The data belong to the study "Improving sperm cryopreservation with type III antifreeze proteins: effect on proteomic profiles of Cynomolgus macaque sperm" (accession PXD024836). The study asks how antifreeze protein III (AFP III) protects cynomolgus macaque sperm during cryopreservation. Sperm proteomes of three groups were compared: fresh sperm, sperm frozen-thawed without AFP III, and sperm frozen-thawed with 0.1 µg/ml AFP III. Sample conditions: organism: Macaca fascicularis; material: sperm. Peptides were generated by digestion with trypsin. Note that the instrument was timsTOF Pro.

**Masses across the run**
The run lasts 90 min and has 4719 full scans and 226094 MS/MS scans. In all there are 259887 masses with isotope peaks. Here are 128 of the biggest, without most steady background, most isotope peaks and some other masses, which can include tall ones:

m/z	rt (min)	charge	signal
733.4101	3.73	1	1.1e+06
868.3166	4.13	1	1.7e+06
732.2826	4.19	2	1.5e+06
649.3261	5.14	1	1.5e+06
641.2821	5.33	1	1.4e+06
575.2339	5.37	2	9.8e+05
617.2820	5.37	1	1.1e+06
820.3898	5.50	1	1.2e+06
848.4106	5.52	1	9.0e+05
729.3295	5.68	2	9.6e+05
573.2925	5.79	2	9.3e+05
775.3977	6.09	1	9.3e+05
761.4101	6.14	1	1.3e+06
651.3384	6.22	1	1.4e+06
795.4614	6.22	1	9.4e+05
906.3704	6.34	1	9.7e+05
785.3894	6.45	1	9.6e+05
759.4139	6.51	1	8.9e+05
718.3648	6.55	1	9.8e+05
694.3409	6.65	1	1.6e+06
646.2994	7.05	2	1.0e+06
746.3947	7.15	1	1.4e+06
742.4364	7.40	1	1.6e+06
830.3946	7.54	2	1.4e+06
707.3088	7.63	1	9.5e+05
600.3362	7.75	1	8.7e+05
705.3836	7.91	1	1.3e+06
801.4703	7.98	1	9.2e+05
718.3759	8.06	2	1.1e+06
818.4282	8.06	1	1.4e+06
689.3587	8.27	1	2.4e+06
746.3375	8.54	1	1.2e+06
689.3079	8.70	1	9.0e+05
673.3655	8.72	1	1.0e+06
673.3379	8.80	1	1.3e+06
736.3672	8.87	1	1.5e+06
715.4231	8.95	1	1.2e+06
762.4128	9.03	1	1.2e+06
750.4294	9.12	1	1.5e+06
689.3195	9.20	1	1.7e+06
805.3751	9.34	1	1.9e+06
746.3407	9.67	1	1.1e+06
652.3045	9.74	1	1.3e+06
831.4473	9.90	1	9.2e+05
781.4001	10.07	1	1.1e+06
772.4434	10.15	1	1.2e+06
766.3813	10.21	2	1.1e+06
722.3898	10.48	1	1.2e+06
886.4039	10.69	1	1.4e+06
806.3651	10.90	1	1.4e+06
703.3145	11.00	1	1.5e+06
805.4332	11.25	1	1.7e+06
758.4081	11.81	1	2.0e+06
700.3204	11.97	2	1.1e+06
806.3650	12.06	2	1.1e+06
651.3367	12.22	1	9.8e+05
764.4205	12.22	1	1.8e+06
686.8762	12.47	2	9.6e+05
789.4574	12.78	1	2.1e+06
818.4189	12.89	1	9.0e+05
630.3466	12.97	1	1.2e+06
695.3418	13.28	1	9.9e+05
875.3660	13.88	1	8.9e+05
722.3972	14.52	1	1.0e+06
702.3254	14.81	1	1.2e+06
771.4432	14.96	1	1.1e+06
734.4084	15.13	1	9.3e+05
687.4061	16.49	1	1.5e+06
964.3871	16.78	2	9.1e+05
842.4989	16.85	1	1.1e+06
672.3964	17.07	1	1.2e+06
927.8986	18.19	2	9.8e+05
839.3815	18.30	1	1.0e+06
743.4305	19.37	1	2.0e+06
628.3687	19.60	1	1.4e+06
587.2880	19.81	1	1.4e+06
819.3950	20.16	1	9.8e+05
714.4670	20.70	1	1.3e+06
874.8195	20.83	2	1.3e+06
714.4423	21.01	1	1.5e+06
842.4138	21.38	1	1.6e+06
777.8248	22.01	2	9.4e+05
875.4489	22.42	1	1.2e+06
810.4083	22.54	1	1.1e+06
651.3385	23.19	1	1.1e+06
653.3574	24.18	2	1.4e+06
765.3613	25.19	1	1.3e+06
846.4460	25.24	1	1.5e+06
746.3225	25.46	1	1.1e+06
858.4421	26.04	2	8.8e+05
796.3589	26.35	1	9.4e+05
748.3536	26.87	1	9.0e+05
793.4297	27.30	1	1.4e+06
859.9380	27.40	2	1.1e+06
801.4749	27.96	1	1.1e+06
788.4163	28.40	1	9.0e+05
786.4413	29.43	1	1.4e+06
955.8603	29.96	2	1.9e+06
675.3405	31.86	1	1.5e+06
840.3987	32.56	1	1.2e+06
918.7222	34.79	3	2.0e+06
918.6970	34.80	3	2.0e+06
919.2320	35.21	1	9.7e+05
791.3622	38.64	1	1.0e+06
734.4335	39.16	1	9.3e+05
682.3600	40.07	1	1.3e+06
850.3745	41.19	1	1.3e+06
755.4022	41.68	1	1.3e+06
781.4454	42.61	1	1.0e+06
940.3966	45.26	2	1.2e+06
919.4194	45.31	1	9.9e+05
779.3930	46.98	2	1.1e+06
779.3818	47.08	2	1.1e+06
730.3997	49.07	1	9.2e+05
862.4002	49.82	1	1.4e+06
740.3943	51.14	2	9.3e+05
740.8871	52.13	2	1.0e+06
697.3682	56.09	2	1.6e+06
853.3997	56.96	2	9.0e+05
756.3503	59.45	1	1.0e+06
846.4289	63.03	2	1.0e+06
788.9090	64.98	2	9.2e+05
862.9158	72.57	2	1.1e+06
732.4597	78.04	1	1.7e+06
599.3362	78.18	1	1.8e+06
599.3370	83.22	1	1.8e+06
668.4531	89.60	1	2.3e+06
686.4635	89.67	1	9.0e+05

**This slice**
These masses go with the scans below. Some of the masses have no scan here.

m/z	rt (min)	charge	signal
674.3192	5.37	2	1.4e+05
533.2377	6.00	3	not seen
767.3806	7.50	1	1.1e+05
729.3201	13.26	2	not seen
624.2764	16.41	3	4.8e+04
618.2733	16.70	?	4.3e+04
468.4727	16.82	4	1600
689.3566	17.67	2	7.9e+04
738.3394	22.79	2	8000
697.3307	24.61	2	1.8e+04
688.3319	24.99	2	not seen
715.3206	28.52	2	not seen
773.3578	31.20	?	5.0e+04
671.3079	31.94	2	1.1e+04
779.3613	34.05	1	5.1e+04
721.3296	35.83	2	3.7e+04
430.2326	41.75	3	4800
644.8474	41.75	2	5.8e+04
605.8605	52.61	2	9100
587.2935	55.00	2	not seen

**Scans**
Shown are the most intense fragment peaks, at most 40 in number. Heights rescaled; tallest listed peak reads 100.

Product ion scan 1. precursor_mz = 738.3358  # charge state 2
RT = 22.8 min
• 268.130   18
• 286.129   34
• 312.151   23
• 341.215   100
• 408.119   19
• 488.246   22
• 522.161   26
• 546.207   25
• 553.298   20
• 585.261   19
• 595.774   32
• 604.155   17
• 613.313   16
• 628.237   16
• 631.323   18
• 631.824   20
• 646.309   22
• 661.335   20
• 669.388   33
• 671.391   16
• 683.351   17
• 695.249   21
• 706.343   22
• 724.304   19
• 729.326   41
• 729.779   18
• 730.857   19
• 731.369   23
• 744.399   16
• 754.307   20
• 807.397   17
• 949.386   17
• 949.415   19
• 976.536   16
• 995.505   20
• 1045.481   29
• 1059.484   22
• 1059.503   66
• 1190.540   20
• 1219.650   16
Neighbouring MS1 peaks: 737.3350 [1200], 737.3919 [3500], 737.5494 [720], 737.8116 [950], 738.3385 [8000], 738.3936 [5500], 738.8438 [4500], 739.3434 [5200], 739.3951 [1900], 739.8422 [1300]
Putative peptide: DAVMEM(+15.99)NSIQPPK
Reliability: probable
Runners-up: none
Matched peaks:
• 268.130   18 ?
• 286.129   34 ?
• 312.151   23 ?
• 341.215   100 y3
• 408.119   19 internal MEM(+15.99)
• 488.246   22 ?
• 522.161   26 internal MEM(+15.99)N
• 546.207   25 ?
• 553.298   20 ?
• 585.261   19 ?
• 595.774   32 y10++
• 604.155   17 ?
• 613.313   16 ?
• 628.237   16 ?
• 631.323   18 ?
• 631.824   20 ?
• 646.309   22 ?
• 661.335   20 ?
• 669.388   33 y6
• 671.391   16 ?
• 683.351   17 ?
• 695.249   21 ?
• 706.343   22 precursor-CH4SO++
• 724.304   19 ?
• 729.326   41 ?
• 729.779   18 ?
• 730.857   19 ?
• 731.369   23 ?
• 744.399   16 ?
• 754.307   20 ?
• 807.397   17 ?
• 949.386   17 ?
• 949.415   19 ?
• 976.536   16 ?
• 995.505   20 y9-CH4SO
• 1045.481   29 ?
• 1059.484   22 ?
• 1059.503   66 y9
• 1190.540   20 y10
• 1219.650   16 ?

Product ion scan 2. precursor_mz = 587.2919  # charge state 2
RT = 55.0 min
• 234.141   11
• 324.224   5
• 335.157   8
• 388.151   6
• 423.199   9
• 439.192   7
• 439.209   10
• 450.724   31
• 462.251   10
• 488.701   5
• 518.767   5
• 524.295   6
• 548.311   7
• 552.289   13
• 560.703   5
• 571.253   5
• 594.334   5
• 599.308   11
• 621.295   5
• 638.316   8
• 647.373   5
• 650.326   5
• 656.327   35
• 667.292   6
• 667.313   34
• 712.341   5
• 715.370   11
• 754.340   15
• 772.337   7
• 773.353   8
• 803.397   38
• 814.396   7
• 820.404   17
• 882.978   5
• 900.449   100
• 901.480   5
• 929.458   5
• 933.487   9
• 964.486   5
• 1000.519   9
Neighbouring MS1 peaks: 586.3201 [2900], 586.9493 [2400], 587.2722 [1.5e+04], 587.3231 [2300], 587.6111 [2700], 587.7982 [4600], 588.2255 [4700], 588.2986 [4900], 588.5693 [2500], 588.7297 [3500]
Putative peptide: SSVPFGHLDSK
Reliability: secure
Runners-up: none
Matched peaks:
• 234.141   11 y2
• 324.224   5 ?
• 335.157   8 ?
• 388.151   6 ?
• 423.199   9 ?
• 439.192   7 ?
• 439.209   10 ?
• 450.724   31 y8++
• 462.251   10 y4
• 488.701   5 ?
• 518.767   5 ?
• 524.295   6 ?
• 548.311   7 ?
• 552.289   13 internal PFGHL
• 560.703   5 ?
• 571.253   5 ?
• 594.334   5 ?
• 599.308   11 y5
• 621.295   5 ?
• 638.316   8 y6-H2O
• 647.373   5 ?
• 650.326   5 ?
• 656.327   35 y6
• 667.292   6 ?
• 667.313   34 internal PFGHLD
• 712.341   5 b7
• 715.370   11 ?
• 754.340   15 ?
• 772.337   7 ?
• 773.353   8 ?
• 803.397   38 y7
• 814.396   7 ?
• 820.404   17 ?
• 882.978   5 ?
• 900.449   100 y8
• 901.480   5 ?
• 929.458   5 ?
• 933.487   9 ?
• 964.486   5 ?
• 1000.519   9 ?

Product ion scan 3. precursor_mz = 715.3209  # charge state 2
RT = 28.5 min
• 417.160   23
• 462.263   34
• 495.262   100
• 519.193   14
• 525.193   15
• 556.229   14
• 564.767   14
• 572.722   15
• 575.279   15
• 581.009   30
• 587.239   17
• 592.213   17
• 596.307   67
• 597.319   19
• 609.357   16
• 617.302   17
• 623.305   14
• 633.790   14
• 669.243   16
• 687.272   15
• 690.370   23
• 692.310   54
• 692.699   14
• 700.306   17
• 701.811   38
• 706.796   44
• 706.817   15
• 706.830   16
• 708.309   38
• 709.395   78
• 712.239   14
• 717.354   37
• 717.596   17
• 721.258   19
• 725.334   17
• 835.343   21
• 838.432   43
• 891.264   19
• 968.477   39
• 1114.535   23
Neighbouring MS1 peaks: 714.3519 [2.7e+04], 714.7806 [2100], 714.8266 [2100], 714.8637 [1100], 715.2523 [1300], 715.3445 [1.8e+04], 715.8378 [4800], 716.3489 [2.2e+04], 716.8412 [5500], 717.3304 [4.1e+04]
Putative peptide: GEEFEEITPGGHK
Reliability: probable
Runners-up: none
Matched peaks:
• 417.160   23 ?
• 462.263   34 ?
• 495.262   100 y5
• 519.193   14 ?
• 525.193   15 ?
• 556.229   14 ?
• 564.767   14 ?
• 572.722   15 ?
• 575.279   15 ?
• 581.009   30 ?
• 587.239   17 ?
• 592.213   17 b5
• 596.307   67 y6
• 597.319   19 ?
• 609.357   16 ?
• 617.302   17 ?
• 623.305   14 ?
• 633.790   14 ?
• 669.243   16 ?
• 687.272   15 ?
• 690.370   23 ?
• 692.310   54 ?
• 692.699   14 ?
• 700.306   17 ?
• 701.811   38 ?
• 706.796   44 ?
• 706.817   15 precursor-NH3++
• 706.830   16 ?
• 708.309   38 ?
• 709.395   78 y7
• 712.239   14 ?
• 717.354   37 ?
• 717.596   17 ?
• 721.258   19 b6
• 725.334   17 ?
• 835.343   21 ?
• 838.432   43 y8
• 891.264   19 ?
• 968.477   39 ?
• 1114.535   23 y10

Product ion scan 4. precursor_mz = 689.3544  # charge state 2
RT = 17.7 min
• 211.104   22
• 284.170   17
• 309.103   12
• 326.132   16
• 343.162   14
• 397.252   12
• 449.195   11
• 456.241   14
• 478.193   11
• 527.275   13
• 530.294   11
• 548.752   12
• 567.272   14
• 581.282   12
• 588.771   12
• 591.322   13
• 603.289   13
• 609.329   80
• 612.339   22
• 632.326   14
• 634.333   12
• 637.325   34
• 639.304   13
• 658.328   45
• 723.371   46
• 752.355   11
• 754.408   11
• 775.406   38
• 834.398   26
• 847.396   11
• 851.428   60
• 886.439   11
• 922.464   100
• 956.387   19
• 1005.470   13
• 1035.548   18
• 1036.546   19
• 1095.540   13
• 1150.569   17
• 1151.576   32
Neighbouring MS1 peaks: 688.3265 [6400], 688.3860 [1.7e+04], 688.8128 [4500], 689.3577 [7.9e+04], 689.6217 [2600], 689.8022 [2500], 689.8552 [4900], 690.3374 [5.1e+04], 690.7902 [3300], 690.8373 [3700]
Putative peptide: NVEIRTC(+57.02)KETK
Reliability: favoured
Runners-up: none
Matched peaks:
• 211.104   22 ?
• 284.170   17 ?
• 309.103   12 ?
• 326.132   16 b3-NH3
• 343.162   14 ?
• 397.252   12 ?
• 449.195   11 ?
• 456.241   14 b4
• 478.193   11 ?
• 527.275   13 ?
• 530.294   11 ?
• 548.752   12 ?
• 567.272   14 ?
• 581.282   12 ?
• 588.771   12 ?
• 591.322   13 ?
• 603.289   13 ?
• 609.329   80 ?
• 612.339   22 b5
• 632.326   14 y10++
• 634.333   12 ?
• 637.325   34 ?
• 639.304   13 ?
• 658.328   45 ?
• 723.371   46 ?
• 752.355   11 ?
• 754.408   11 ?
• 775.406   38 ?
• 834.398   26 ?
• 847.396   11 ?
• 851.428   60 ?
• 886.439   11 ?
• 922.464   100 y7
• 956.387   19 ?
• 1005.470   13 ?
• 1035.548   18 y8
• 1036.546   19 y8 13C
• 1095.540   13 ?
• 1150.569   17 ?
• 1151.576   32 ?

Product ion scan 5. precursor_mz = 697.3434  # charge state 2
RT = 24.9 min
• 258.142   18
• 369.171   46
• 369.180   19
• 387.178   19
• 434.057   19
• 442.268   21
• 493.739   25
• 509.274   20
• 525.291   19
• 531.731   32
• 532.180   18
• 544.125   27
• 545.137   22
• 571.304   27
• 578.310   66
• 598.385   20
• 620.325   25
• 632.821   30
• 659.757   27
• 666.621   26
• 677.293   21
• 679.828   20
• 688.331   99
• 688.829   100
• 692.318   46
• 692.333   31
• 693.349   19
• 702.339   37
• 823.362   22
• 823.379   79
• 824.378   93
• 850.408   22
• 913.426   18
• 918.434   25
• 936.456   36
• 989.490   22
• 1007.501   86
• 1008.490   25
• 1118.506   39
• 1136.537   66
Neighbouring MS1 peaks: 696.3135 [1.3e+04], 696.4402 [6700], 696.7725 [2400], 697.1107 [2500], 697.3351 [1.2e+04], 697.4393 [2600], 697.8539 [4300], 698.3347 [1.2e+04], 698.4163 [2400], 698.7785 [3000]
Putative peptide: EKEAIMDAVMTR
Reliability: probable
Runners-up: none
Matched peaks:
• 258.142   18 b2
• 369.171   46 ?
• 369.180   19 b3-H2O
• 387.178   19 b3
• 434.057   19 ?
• 442.268   21 ?
• 493.739   25 ?
• 509.274   20 ?
• 525.291   19 ?
• 531.731   32 ?
• 532.180   18 ?
• 544.125   27 ?
• 545.137   22 ?
• 571.304   27 b5
• 578.310   66 ?
• 598.385   20 ?
• 620.325   25 ?
• 632.821   30 y11++
• 659.757   27 ?
• 666.621   26 ?
• 677.293   21 ?
• 679.828   20 ?
• 688.331   99 precursor-H2O++
• 688.829   100 precursor-NH3++
• 692.318   46 ?
• 692.333   31 y6
• 693.349   19 ?
• 702.339   37 b6
• 823.362   22 ?
• 823.379   79 y7
• 824.378   93 ?
• 850.408   22 ?
• 913.426   18 ?
• 918.434   25 y8-H2O
• 936.456   36 y8
• 989.490   22 y9-H2O
• 1007.501   86 y9
• 1008.490   25 ?
• 1118.506   39 b10
• 1136.537   66 y10

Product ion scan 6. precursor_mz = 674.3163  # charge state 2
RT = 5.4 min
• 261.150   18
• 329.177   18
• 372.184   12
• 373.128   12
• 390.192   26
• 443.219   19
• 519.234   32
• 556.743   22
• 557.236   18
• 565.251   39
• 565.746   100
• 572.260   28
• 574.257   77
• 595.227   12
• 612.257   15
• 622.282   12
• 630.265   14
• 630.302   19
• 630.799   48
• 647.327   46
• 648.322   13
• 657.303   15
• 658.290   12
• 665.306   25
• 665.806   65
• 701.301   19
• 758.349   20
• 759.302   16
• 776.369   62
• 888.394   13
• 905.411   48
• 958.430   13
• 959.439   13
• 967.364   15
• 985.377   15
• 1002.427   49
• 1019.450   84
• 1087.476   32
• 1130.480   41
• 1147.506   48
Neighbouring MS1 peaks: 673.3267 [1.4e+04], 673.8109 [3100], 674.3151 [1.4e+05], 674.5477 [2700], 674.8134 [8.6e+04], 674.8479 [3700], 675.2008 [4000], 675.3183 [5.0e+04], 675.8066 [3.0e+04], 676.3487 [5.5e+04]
Putative peptide: SLQNEEKEENK
Reliability: secure
Runners-up: none
Matched peaks:
• 261.150   18 y2
• 329.177   18 b3
• 372.184   12 y3-H2O
• 373.128   12 internal NEE
• 390.192   26 y3
• 443.219   19 b4
• 519.234   32 y4
• 556.743   22 ?
• 557.236   18 ?
• 565.251   39 y9-H2O++
• 565.746   100 y9-NH3++
• 572.260   28 b5
• 574.257   77 y9++
• 595.227   12 ?
• 612.257   15 ?
• 622.282   12 y10-NH3++
• 630.265   14 ?
• 630.302   19 y5-NH3
• 630.799   48 y10++
• 647.327   46 y5
• 648.322   13 ?
• 657.303   15 ?
• 658.290   12 ?
• 665.306   25 precursor-H2O++
• 665.806   65 precursor-NH3++
• 701.301   19 b6
• 758.349   20 ?
• 759.302   16 ?
• 776.369   62 y6
• 888.394   13 ?
• 905.411   48 y7
• 958.430   13 b8
• 959.439   13 b8 13C
• 967.364   15 ?
• 985.377   15 ?
• 1002.427   49 y8-NH3
• 1019.450   84 y8
• 1087.476   32 b9
• 1130.480   41 y9-NH3
• 1147.506   48 y9

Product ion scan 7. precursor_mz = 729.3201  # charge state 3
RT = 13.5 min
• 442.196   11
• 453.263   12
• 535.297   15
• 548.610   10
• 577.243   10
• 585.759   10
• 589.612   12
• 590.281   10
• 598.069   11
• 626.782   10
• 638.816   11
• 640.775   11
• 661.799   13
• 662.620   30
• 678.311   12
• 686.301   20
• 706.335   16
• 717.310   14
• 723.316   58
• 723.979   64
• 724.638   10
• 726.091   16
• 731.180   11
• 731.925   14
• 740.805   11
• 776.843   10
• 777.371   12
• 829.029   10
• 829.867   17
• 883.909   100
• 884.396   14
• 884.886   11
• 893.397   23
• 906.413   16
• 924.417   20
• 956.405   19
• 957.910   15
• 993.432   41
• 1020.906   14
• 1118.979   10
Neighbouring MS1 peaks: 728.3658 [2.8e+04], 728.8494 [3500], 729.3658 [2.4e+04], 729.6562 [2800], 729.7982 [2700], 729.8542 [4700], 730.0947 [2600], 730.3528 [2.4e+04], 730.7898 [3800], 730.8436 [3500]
Putative peptide: EAAEEAEREHQEAVEMAEK
Reliability: probable
Runners-up: none
Matched peaks:
• 442.196   11 ?
• 453.263   12 ?
• 535.297   15 ?
• 548.610   10 ?
• 577.243   10 ?
• 585.759   10 ?
• 589.612   12 ?
• 590.281   10 ?
• 598.069   11 ?
• 626.782   10 ?
• 638.816   11 ?
• 640.775   11 b11++
• 661.799   13 ?
• 662.620   30 y17+++
• 678.311   12 ?
• 686.301   20 y18+++
• 706.335   16 y6
• 717.310   14 ?
• 723.316   58 precursor-H2O+++
• 723.979   64 ?
• 724.638   10 ?
• 726.091   16 ?
• 731.180   11 ?
• 731.925   14 ?
• 740.805   11 b13++
• 776.843   10 ?
• 777.371   12 y7
• 829.029   10 ?
• 829.867   17 ?
• 883.909   100 ?
• 884.396   14 y15-H2O++
• 884.886   11 y15-NH3++
• 893.397   23 y15++
• 906.413   16 y8
• 924.417   20 ?
• 956.405   19 ?
• 957.910   15 y16++
• 993.432   41 y17++
• 1020.906   14 ?
• 1118.979   10 ?

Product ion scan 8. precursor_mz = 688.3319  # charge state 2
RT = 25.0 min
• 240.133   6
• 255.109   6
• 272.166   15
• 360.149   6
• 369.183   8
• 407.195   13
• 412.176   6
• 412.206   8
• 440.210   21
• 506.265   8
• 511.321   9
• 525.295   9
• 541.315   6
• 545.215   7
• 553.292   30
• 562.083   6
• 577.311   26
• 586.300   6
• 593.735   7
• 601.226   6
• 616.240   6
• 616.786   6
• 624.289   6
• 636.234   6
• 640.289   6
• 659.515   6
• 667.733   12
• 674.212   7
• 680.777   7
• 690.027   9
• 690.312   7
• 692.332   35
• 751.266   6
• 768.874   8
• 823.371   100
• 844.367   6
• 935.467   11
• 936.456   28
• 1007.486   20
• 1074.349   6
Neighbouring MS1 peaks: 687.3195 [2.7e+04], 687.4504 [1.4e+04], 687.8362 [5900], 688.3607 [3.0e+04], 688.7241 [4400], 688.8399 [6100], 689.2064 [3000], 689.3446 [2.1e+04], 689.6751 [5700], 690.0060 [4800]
Compared with scan 5, the neutral mass is about 18.02 Da lighter. Shared peaks include scan 5's y6, y7, y8 and y9. Moved by the same mass: that scan's b5 to 553.292.
Putative peptide: (-18.01)-EKEAIMDAVMTR
Reliability: favoured
Runners-up: none
Matched peaks:
• 240.133   6 b2
• 255.109   6 ?
• 272.166   15 ?
• 360.149   6 ?
• 369.183   8 ?
• 407.195   13 ?
• 412.176   6 ?
• 412.206   8 ?
• 440.210   21 b4
• 506.265   8 y4
• 511.321   9 ?
• 525.295   9 a5
• 541.315   6 ?
• 545.215   7 ?
• 553.292   30 b5
• 562.083   6 ?
• 577.311   26 y5
• 586.300   6 ?
• 593.735   7 ?
• 601.226   6 ?
• 616.240   6 ?
• 616.786   6 ?
• 624.289   6 ?
• 636.234   6 ?
• 640.289   6 ?
• 659.515   6 ?
• 667.733   12 ?
• 674.212   7 ?
• 680.777   7 ?
• 690.027   9 ?
• 690.312   7 ?
• 692.332   35 y6
• 751.266   6 ?
• 768.874   8 ?
• 823.371   100 y7
• 844.367   6 ?
• 935.467   11 ?
• 936.456   28 y8
• 1007.486   20 y9
• 1074.349   6 ?

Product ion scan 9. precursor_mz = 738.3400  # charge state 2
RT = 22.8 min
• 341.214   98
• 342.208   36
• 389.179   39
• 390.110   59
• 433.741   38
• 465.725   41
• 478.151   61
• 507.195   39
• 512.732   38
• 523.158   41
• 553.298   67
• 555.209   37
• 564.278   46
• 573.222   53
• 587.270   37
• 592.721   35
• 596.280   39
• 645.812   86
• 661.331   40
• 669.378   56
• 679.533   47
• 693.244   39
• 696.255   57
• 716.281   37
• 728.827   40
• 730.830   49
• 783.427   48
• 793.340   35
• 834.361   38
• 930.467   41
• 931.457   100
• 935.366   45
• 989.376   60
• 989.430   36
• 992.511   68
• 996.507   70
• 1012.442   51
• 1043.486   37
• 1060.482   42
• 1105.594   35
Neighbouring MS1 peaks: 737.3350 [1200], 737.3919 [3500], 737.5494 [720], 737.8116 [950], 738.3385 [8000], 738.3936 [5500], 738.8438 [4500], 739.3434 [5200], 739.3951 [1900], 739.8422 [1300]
Putative peptide: DAVMEM(+15.99)NSIQPPK
Reliability: probable
Runners-up: none
Matched peaks:
• 341.214   98 y3
• 342.208   36 ?
• 389.179   39 ?
• 390.110   59 ?
• 433.741   38 ?
• 465.725   41 ?
• 478.151   61 ?
• 507.195   39 ?
• 512.732   38 ?
• 523.158   41 ?
• 553.298   67 ?
• 555.209   37 ?
• 564.278   46 ?
• 573.222   53 ?
• 587.270   37 y10-NH3++
• 592.721   35 ?
• 596.280   39 ?
• 645.812   86 ?
• 661.331   40 ?
• 669.378   56 ?
• 679.533   47 ?
• 693.244   39 b6
• 696.255   57 ?
• 716.281   37 ?
• 728.827   40 ?
• 730.830   49 ?
• 783.427   48 y7
• 793.340   35 ?
• 834.361   38 ?
• 930.467   41 y8
• 931.457   100 ?
• 935.366   45 ?
• 989.376   60 ?
• 989.430   36 ?
• 992.511   68 ?
• 996.507   70 ?
• 1012.442   51 ?
• 1043.486   37 ?
• 1060.482   42 ?
• 1105.594   35 ?

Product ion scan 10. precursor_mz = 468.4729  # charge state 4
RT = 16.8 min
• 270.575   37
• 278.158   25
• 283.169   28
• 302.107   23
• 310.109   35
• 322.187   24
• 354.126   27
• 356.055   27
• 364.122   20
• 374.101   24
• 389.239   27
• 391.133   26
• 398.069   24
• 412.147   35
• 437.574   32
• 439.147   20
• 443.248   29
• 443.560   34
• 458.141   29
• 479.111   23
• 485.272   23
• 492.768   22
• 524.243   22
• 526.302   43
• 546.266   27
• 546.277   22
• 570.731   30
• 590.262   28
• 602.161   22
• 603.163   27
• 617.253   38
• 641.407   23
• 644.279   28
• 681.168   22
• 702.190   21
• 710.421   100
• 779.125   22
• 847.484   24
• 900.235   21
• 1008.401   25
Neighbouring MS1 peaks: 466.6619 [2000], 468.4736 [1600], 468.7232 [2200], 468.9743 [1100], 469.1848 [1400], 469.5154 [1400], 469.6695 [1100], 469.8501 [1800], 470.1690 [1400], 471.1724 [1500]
Putative peptide: GDHYALDDHHALHLTR
Reliability: favoured
Runners-up: none
Matched peaks:
• 270.575   37 ?
• 278.158   25 ?
• 283.169   28 y7+++
• 302.107   23 ?
• 310.109   35 b3
• 322.187   24 ?
• 354.126   27 ?
• 356.055   27 ?
• 364.122   20 ?
• 374.101   24 ?
• 389.239   27 y3
• 391.133   26 ?
• 398.069   24 ?
• 412.147   35 ?
• 437.574   32 ?
• 439.147   20 ?
• 443.248   29 ?
• 443.560   34 ?
• 458.141   29 ?
• 479.111   23 ?
• 485.272   23 ?
• 492.768   22 y8++
• 524.243   22 ?
• 526.302   43 y4
• 546.266   27 ?
• 546.277   22 ?
• 570.731   30 ?
• 590.262   28 ?
• 602.161   22 ?
• 603.163   27 ?
• 617.253   38 ?
• 641.407   23 ?
• 644.279   28 ?
• 681.168   22 ?
• 702.190   21 ?
• 710.421   100 y6
• 779.125   22 ?
• 847.484   24 y7
• 900.235   21 ?
• 1008.401   25 ?

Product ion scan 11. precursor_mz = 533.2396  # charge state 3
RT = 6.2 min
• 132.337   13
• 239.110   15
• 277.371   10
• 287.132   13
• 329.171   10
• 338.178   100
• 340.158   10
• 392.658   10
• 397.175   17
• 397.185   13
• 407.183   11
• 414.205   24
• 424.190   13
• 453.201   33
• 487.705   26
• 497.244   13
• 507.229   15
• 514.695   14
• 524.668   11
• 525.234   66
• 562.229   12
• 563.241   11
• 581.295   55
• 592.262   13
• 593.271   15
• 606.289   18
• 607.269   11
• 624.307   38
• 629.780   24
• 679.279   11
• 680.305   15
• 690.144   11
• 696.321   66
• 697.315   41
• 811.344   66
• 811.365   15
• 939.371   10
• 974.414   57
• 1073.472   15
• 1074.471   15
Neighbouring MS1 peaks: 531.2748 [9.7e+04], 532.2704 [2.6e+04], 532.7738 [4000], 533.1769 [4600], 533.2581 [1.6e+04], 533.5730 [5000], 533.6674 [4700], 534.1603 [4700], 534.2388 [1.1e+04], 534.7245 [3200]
Putative peptide: THTGQVYDDKDYR
Reliability: secure
Runners-up: none
Matched peaks:
• 132.337   13 ?
• 239.110   15 b2
• 277.371   10 ?
• 287.132   13 internal TGQ
• 329.171   10 ?
• 338.178   100 y2
• 340.158   10 b3
• 392.658   10 ?
• 397.175   17 y6-H2O++
• 397.185   13 b4
• 407.183   11 internal KDY
• 414.205   24 ?
• 424.190   13 internal HTGQ
• 453.201   33 y3
• 487.705   26 y7++
• 497.244   13 ?
• 507.229   15 b5-H2O
• 514.695   14 ?
• 524.668   11 ?
• 525.234   66 b5
• 562.229   12 ?
• 563.241   11 ?
• 581.295   55 y4
• 592.262   13 y9-H2O++
• 593.271   15 ?
• 606.289   18 b6-H2O
• 607.269   11 b6-NH3
• 624.307   38 b6
• 629.780   24 y10++
• 679.279   11 ?
• 680.305   15 y11++
• 690.144   11 ?
• 696.321   66 y5
• 697.315   41 ?
• 811.344   66 y6
• 811.365   15 ?
• 939.371   10 ?
• 974.414   57 y7
• 1073.472   15 y8
• 1074.471   15 y8 13C

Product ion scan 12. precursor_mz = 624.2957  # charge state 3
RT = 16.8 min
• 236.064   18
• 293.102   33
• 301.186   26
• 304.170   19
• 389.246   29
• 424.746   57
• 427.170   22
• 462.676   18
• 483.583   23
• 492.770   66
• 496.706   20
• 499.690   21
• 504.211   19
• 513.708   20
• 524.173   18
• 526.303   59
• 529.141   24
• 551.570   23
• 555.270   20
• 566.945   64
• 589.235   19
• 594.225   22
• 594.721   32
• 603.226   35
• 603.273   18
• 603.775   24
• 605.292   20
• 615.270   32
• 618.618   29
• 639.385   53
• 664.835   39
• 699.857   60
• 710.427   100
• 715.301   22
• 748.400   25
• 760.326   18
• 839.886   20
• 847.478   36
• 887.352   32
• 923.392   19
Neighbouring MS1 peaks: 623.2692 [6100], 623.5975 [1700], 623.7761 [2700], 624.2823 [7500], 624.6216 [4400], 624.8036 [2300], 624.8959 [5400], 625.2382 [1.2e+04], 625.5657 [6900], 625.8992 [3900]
Putative peptide: GDHYALDDHHALHLTR
Reliability: probable
Runners-up: none
Matched peaks:
• 236.064   18 ?
• 293.102   33 ?
• 301.186   26 ?
• 304.170   19 ?
• 389.246   29 y3
• 424.746   57 ?
• 427.170   22 ?
• 462.676   18 ?
• 483.583   23 ?
• 492.770   66 y8++
• 496.706   20 ?
• 499.690   21 ?
• 504.211   19 ?
• 513.708   20 ?
• 524.173   18 ?
• 526.303   59 y4
• 529.141   24 ?
• 551.570   23 ?
• 555.270   20 ?
• 566.945   64 y14+++
• 589.235   19 ?
• 594.225   22 ?
• 594.721   32 ?
• 603.226   35 ?
• 603.273   18 ?
• 603.775   24 ?
• 605.292   20 y15+++
• 615.270   32 ?
• 618.618   29 precursor-NH3+++
• 639.385   53 y5
• 664.835   39 ?
• 699.857   60 y12++
• 710.427   100 y6
• 715.301   22 ?
• 748.400   25 ?
• 760.326   18 ?
• 839.886   20 b15-H2O++
• 847.478   36 y7
• 887.352   32 ?
• 923.392   19 ?

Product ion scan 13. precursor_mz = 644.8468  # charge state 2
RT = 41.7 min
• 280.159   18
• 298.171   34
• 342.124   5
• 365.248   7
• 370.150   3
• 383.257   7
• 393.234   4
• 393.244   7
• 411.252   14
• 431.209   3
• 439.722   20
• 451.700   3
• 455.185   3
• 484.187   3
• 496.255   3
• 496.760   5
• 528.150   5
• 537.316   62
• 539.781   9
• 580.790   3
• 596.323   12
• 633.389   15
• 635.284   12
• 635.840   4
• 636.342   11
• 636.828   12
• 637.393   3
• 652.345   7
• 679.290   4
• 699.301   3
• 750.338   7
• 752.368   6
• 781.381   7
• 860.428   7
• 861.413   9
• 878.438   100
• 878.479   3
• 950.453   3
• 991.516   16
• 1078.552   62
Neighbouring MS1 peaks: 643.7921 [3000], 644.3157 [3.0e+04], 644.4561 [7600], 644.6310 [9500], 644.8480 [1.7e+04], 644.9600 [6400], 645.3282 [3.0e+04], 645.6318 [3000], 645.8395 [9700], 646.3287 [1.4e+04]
Putative peptide: PISLPEDHRPK
Reliability: secure
Runners-up: none
Matched peaks:
• 280.159   18 b3-H2O
• 298.171   34 b3
• 342.124   5 internal PED
• 365.248   7 ?
• 370.150   3 ?
• 383.257   7 a4
• 393.234   4 ?
• 393.244   7 b4-H2O
• 411.252   14 b4
• 431.209   3 y7-NH3++
• 439.722   20 y7++
• 451.700   3 ?
• 455.185   3 ?
• 484.187   3 ?
• 496.255   3 y8++
• 496.760   5 ?
• 528.150   5 ?
• 537.316   62 y4
• 539.781   9 y9++
• 580.790   3 ?
• 596.323   12 y10++
• 633.389   15 ?
• 635.284   12 internal PEDHR
• 635.840   4 precursor-H2O++
• 636.342   11 precursor-NH3++
• 636.828   12 ?
• 637.393   3 ?
• 652.345   7 y5
• 679.290   4 ?
• 699.301   3 ?
• 750.338   7 ?
• 752.368   6 b7
• 781.381   7 y6
• 860.428   7 y7-H2O
• 861.413   9 y7-NH3
• 878.438   100 y7
• 878.479   3 ?
• 950.453   3 ?
• 991.516   16 y8
• 1078.552   62 y9

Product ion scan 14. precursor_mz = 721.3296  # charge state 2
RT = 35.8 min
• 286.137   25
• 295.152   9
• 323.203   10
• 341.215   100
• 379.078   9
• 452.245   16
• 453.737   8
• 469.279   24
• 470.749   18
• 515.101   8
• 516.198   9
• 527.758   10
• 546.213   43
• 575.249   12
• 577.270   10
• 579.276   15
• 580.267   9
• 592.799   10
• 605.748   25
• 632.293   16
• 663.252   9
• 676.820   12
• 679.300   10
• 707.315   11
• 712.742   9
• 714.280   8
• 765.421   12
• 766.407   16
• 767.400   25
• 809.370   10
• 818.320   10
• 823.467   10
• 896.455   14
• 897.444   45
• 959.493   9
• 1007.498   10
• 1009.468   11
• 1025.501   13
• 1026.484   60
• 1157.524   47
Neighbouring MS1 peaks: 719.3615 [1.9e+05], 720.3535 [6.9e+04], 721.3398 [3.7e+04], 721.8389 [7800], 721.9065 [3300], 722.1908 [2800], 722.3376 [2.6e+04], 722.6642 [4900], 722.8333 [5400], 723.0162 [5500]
Putative peptide: DAVMEMNS(-18.01)IQPPK
Reliability: probable
Runners-up: none
Matched peaks:
• 286.137   25 b3
• 295.152   9 ?
• 323.203   10 y3-H2O
• 341.215   100 y3
• 379.078   9 ?
• 452.245   16 y4-NH3
• 453.737   8 ?
• 469.279   24 y4
• 470.749   18 ?
• 515.101   8 ?
• 516.198   9 ?
• 527.758   10 ?
• 546.213   43 b5
• 575.249   12 ?
• 577.270   10 ?
• 579.276   15 ?
• 580.267   9 ?
• 592.799   10 ?
• 605.748   25 ?
• 632.293   16 ?
• 663.252   9 ?
• 676.820   12 ?
• 679.300   10 ?
• 707.315   11 ?
• 712.742   9 ?
• 714.280   8 ?
• 765.421   12 y7
• 766.407   16 ?
• 767.400   25 ?
• 809.370   10 ?
• 818.320   10 ?
• 823.467   10 ?
• 896.455   14 y8
• 897.444   45 ?
• 959.493   9 ?
• 1007.498   10 y9-H2O
• 1009.468   11 ?
• 1025.501   13 y9
• 1026.484   60 ?
• 1157.524   47 ?

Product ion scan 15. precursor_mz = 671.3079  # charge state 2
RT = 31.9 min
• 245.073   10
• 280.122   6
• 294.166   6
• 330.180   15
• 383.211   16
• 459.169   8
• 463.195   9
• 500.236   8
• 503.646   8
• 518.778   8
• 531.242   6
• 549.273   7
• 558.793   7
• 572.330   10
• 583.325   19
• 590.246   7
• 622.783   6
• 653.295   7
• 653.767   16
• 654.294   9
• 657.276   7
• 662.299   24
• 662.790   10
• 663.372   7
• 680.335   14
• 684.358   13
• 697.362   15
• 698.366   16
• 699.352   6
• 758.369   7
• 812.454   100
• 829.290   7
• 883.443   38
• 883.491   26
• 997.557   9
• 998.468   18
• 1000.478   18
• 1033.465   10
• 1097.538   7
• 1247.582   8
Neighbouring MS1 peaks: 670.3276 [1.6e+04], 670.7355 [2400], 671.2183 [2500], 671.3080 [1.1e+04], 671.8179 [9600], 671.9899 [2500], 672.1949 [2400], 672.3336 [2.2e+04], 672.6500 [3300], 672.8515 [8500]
Putative peptide: EDVDWNSIAHR
Reliability: secure
Runners-up: none
Matched peaks:
• 245.073   10 b2
• 280.122   6 ?
• 294.166   6 y2-H2O
• 330.180   15 ?
• 383.211   16 y3
• 459.169   8 b4
• 463.195   9 ?
• 500.236   8 ?
• 503.646   8 ?
• 518.778   8 ?
• 531.242   6 ?
• 549.273   7 y9++
• 558.793   7 ?
• 572.330   10 ?
• 583.325   19 y5
• 590.246   7 ?
• 622.783   6 ?
• 653.295   7 ?
• 653.767   16 ?
• 654.294   9 ?
• 657.276   7 ?
• 662.299   24 precursor-H2O++
• 662.790   10 precursor-NH3++
• 663.372   7 ?
• 680.335   14 y6-NH3
• 684.358   13 ?
• 697.362   15 y6
• 698.366   16 ?
• 699.352   6 ?
• 758.369   7 ?
• 812.454   100 ?
• 829.290   7 b7-NH3
• 883.443   38 y7
• 883.491   26 ?
• 997.557   9 ?
• 998.468   18 y8
• 1000.478   18 ?
• 1033.465   10 ?
• 1097.538   7 y9
• 1247.582   8 ?

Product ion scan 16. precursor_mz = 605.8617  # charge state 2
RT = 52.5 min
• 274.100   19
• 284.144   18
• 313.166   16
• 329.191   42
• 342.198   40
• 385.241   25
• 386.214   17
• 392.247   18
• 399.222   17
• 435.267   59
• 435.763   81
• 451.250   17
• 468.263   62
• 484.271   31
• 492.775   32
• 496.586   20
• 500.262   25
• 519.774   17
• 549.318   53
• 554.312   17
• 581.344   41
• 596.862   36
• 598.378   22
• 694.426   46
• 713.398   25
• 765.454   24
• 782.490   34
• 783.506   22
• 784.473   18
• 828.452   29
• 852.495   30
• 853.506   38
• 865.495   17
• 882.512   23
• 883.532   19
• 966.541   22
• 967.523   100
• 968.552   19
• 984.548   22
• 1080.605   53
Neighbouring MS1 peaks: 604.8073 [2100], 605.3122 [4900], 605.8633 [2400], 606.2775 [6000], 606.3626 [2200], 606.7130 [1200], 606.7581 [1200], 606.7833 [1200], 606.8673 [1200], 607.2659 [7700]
Putative peptide: ILDSALLRPGR
Reliability: secure
Runners-up: none
Matched peaks:
• 274.100   19 internal DSA
• 284.144   18 ?
• 313.166   16 ?
• 329.191   42 y3
• 342.198   40 b3
• 385.241   25 internal SALL
• 386.214   17 ?
• 392.247   18 ?
• 399.222   17 ?
• 435.267   59 y8++
• 435.763   81 ?
• 451.250   17 ?
• 468.263   62 y4-NH3
• 484.271   31 y9-NH3++
• 492.775   32 y9++
• 496.586   20 ?
• 500.262   25 b5
• 519.774   17 ?
• 549.318   53 y10++
• 554.312   17 ?
• 581.344   41 y5-NH3
• 596.862   36 precursor-H2O++
• 598.378   22 y5
• 694.426   46 y6-NH3
• 713.398   25 ?
• 765.454   24 y7-NH3
• 782.490   34 y7
• 783.506   22 ?
• 784.473   18 ?
• 828.452   29 ?
• 852.495   30 y8-NH3
• 853.506   38 ?
• 865.495   17 b8-NH3
• 882.512   23 ?
• 883.532   19 ?
• 966.541   22 y9-H2O
• 967.523   100 y9-NH3
• 968.552   19 ?
• 984.548   22 y9
• 1080.605   53 y10-NH3

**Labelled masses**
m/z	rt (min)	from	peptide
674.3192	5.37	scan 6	SLQNEEKEENK
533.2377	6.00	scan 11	THTGQVYDDKDYR
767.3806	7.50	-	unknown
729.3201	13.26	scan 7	EAAEEAEREHQEAVEMAEK
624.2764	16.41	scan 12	GDHYALDDHHALHLTR
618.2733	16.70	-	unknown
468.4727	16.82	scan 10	GDHYALDDHHALHLTR (uncertain)
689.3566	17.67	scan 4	NVEIRTC(+57.02)KETK (uncertain)
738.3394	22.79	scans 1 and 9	DAVMEM(+15.99)NSIQPPK
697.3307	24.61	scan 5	EKEAIMDAVMTR
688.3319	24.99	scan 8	(-18.01)-EKEAIMDAVMTR (uncertain)
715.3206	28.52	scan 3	GEEFEEITPGGHK
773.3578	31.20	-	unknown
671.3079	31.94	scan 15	EDVDWNSIAHR
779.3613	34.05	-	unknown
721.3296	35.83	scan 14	DAVMEMNS(-18.01)IQPPK
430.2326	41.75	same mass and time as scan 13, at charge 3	PISLPEDHRPK
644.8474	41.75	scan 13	PISLPEDHRPK
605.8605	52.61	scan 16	ILDSALLRPGR
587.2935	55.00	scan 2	SSVPFGHLDSK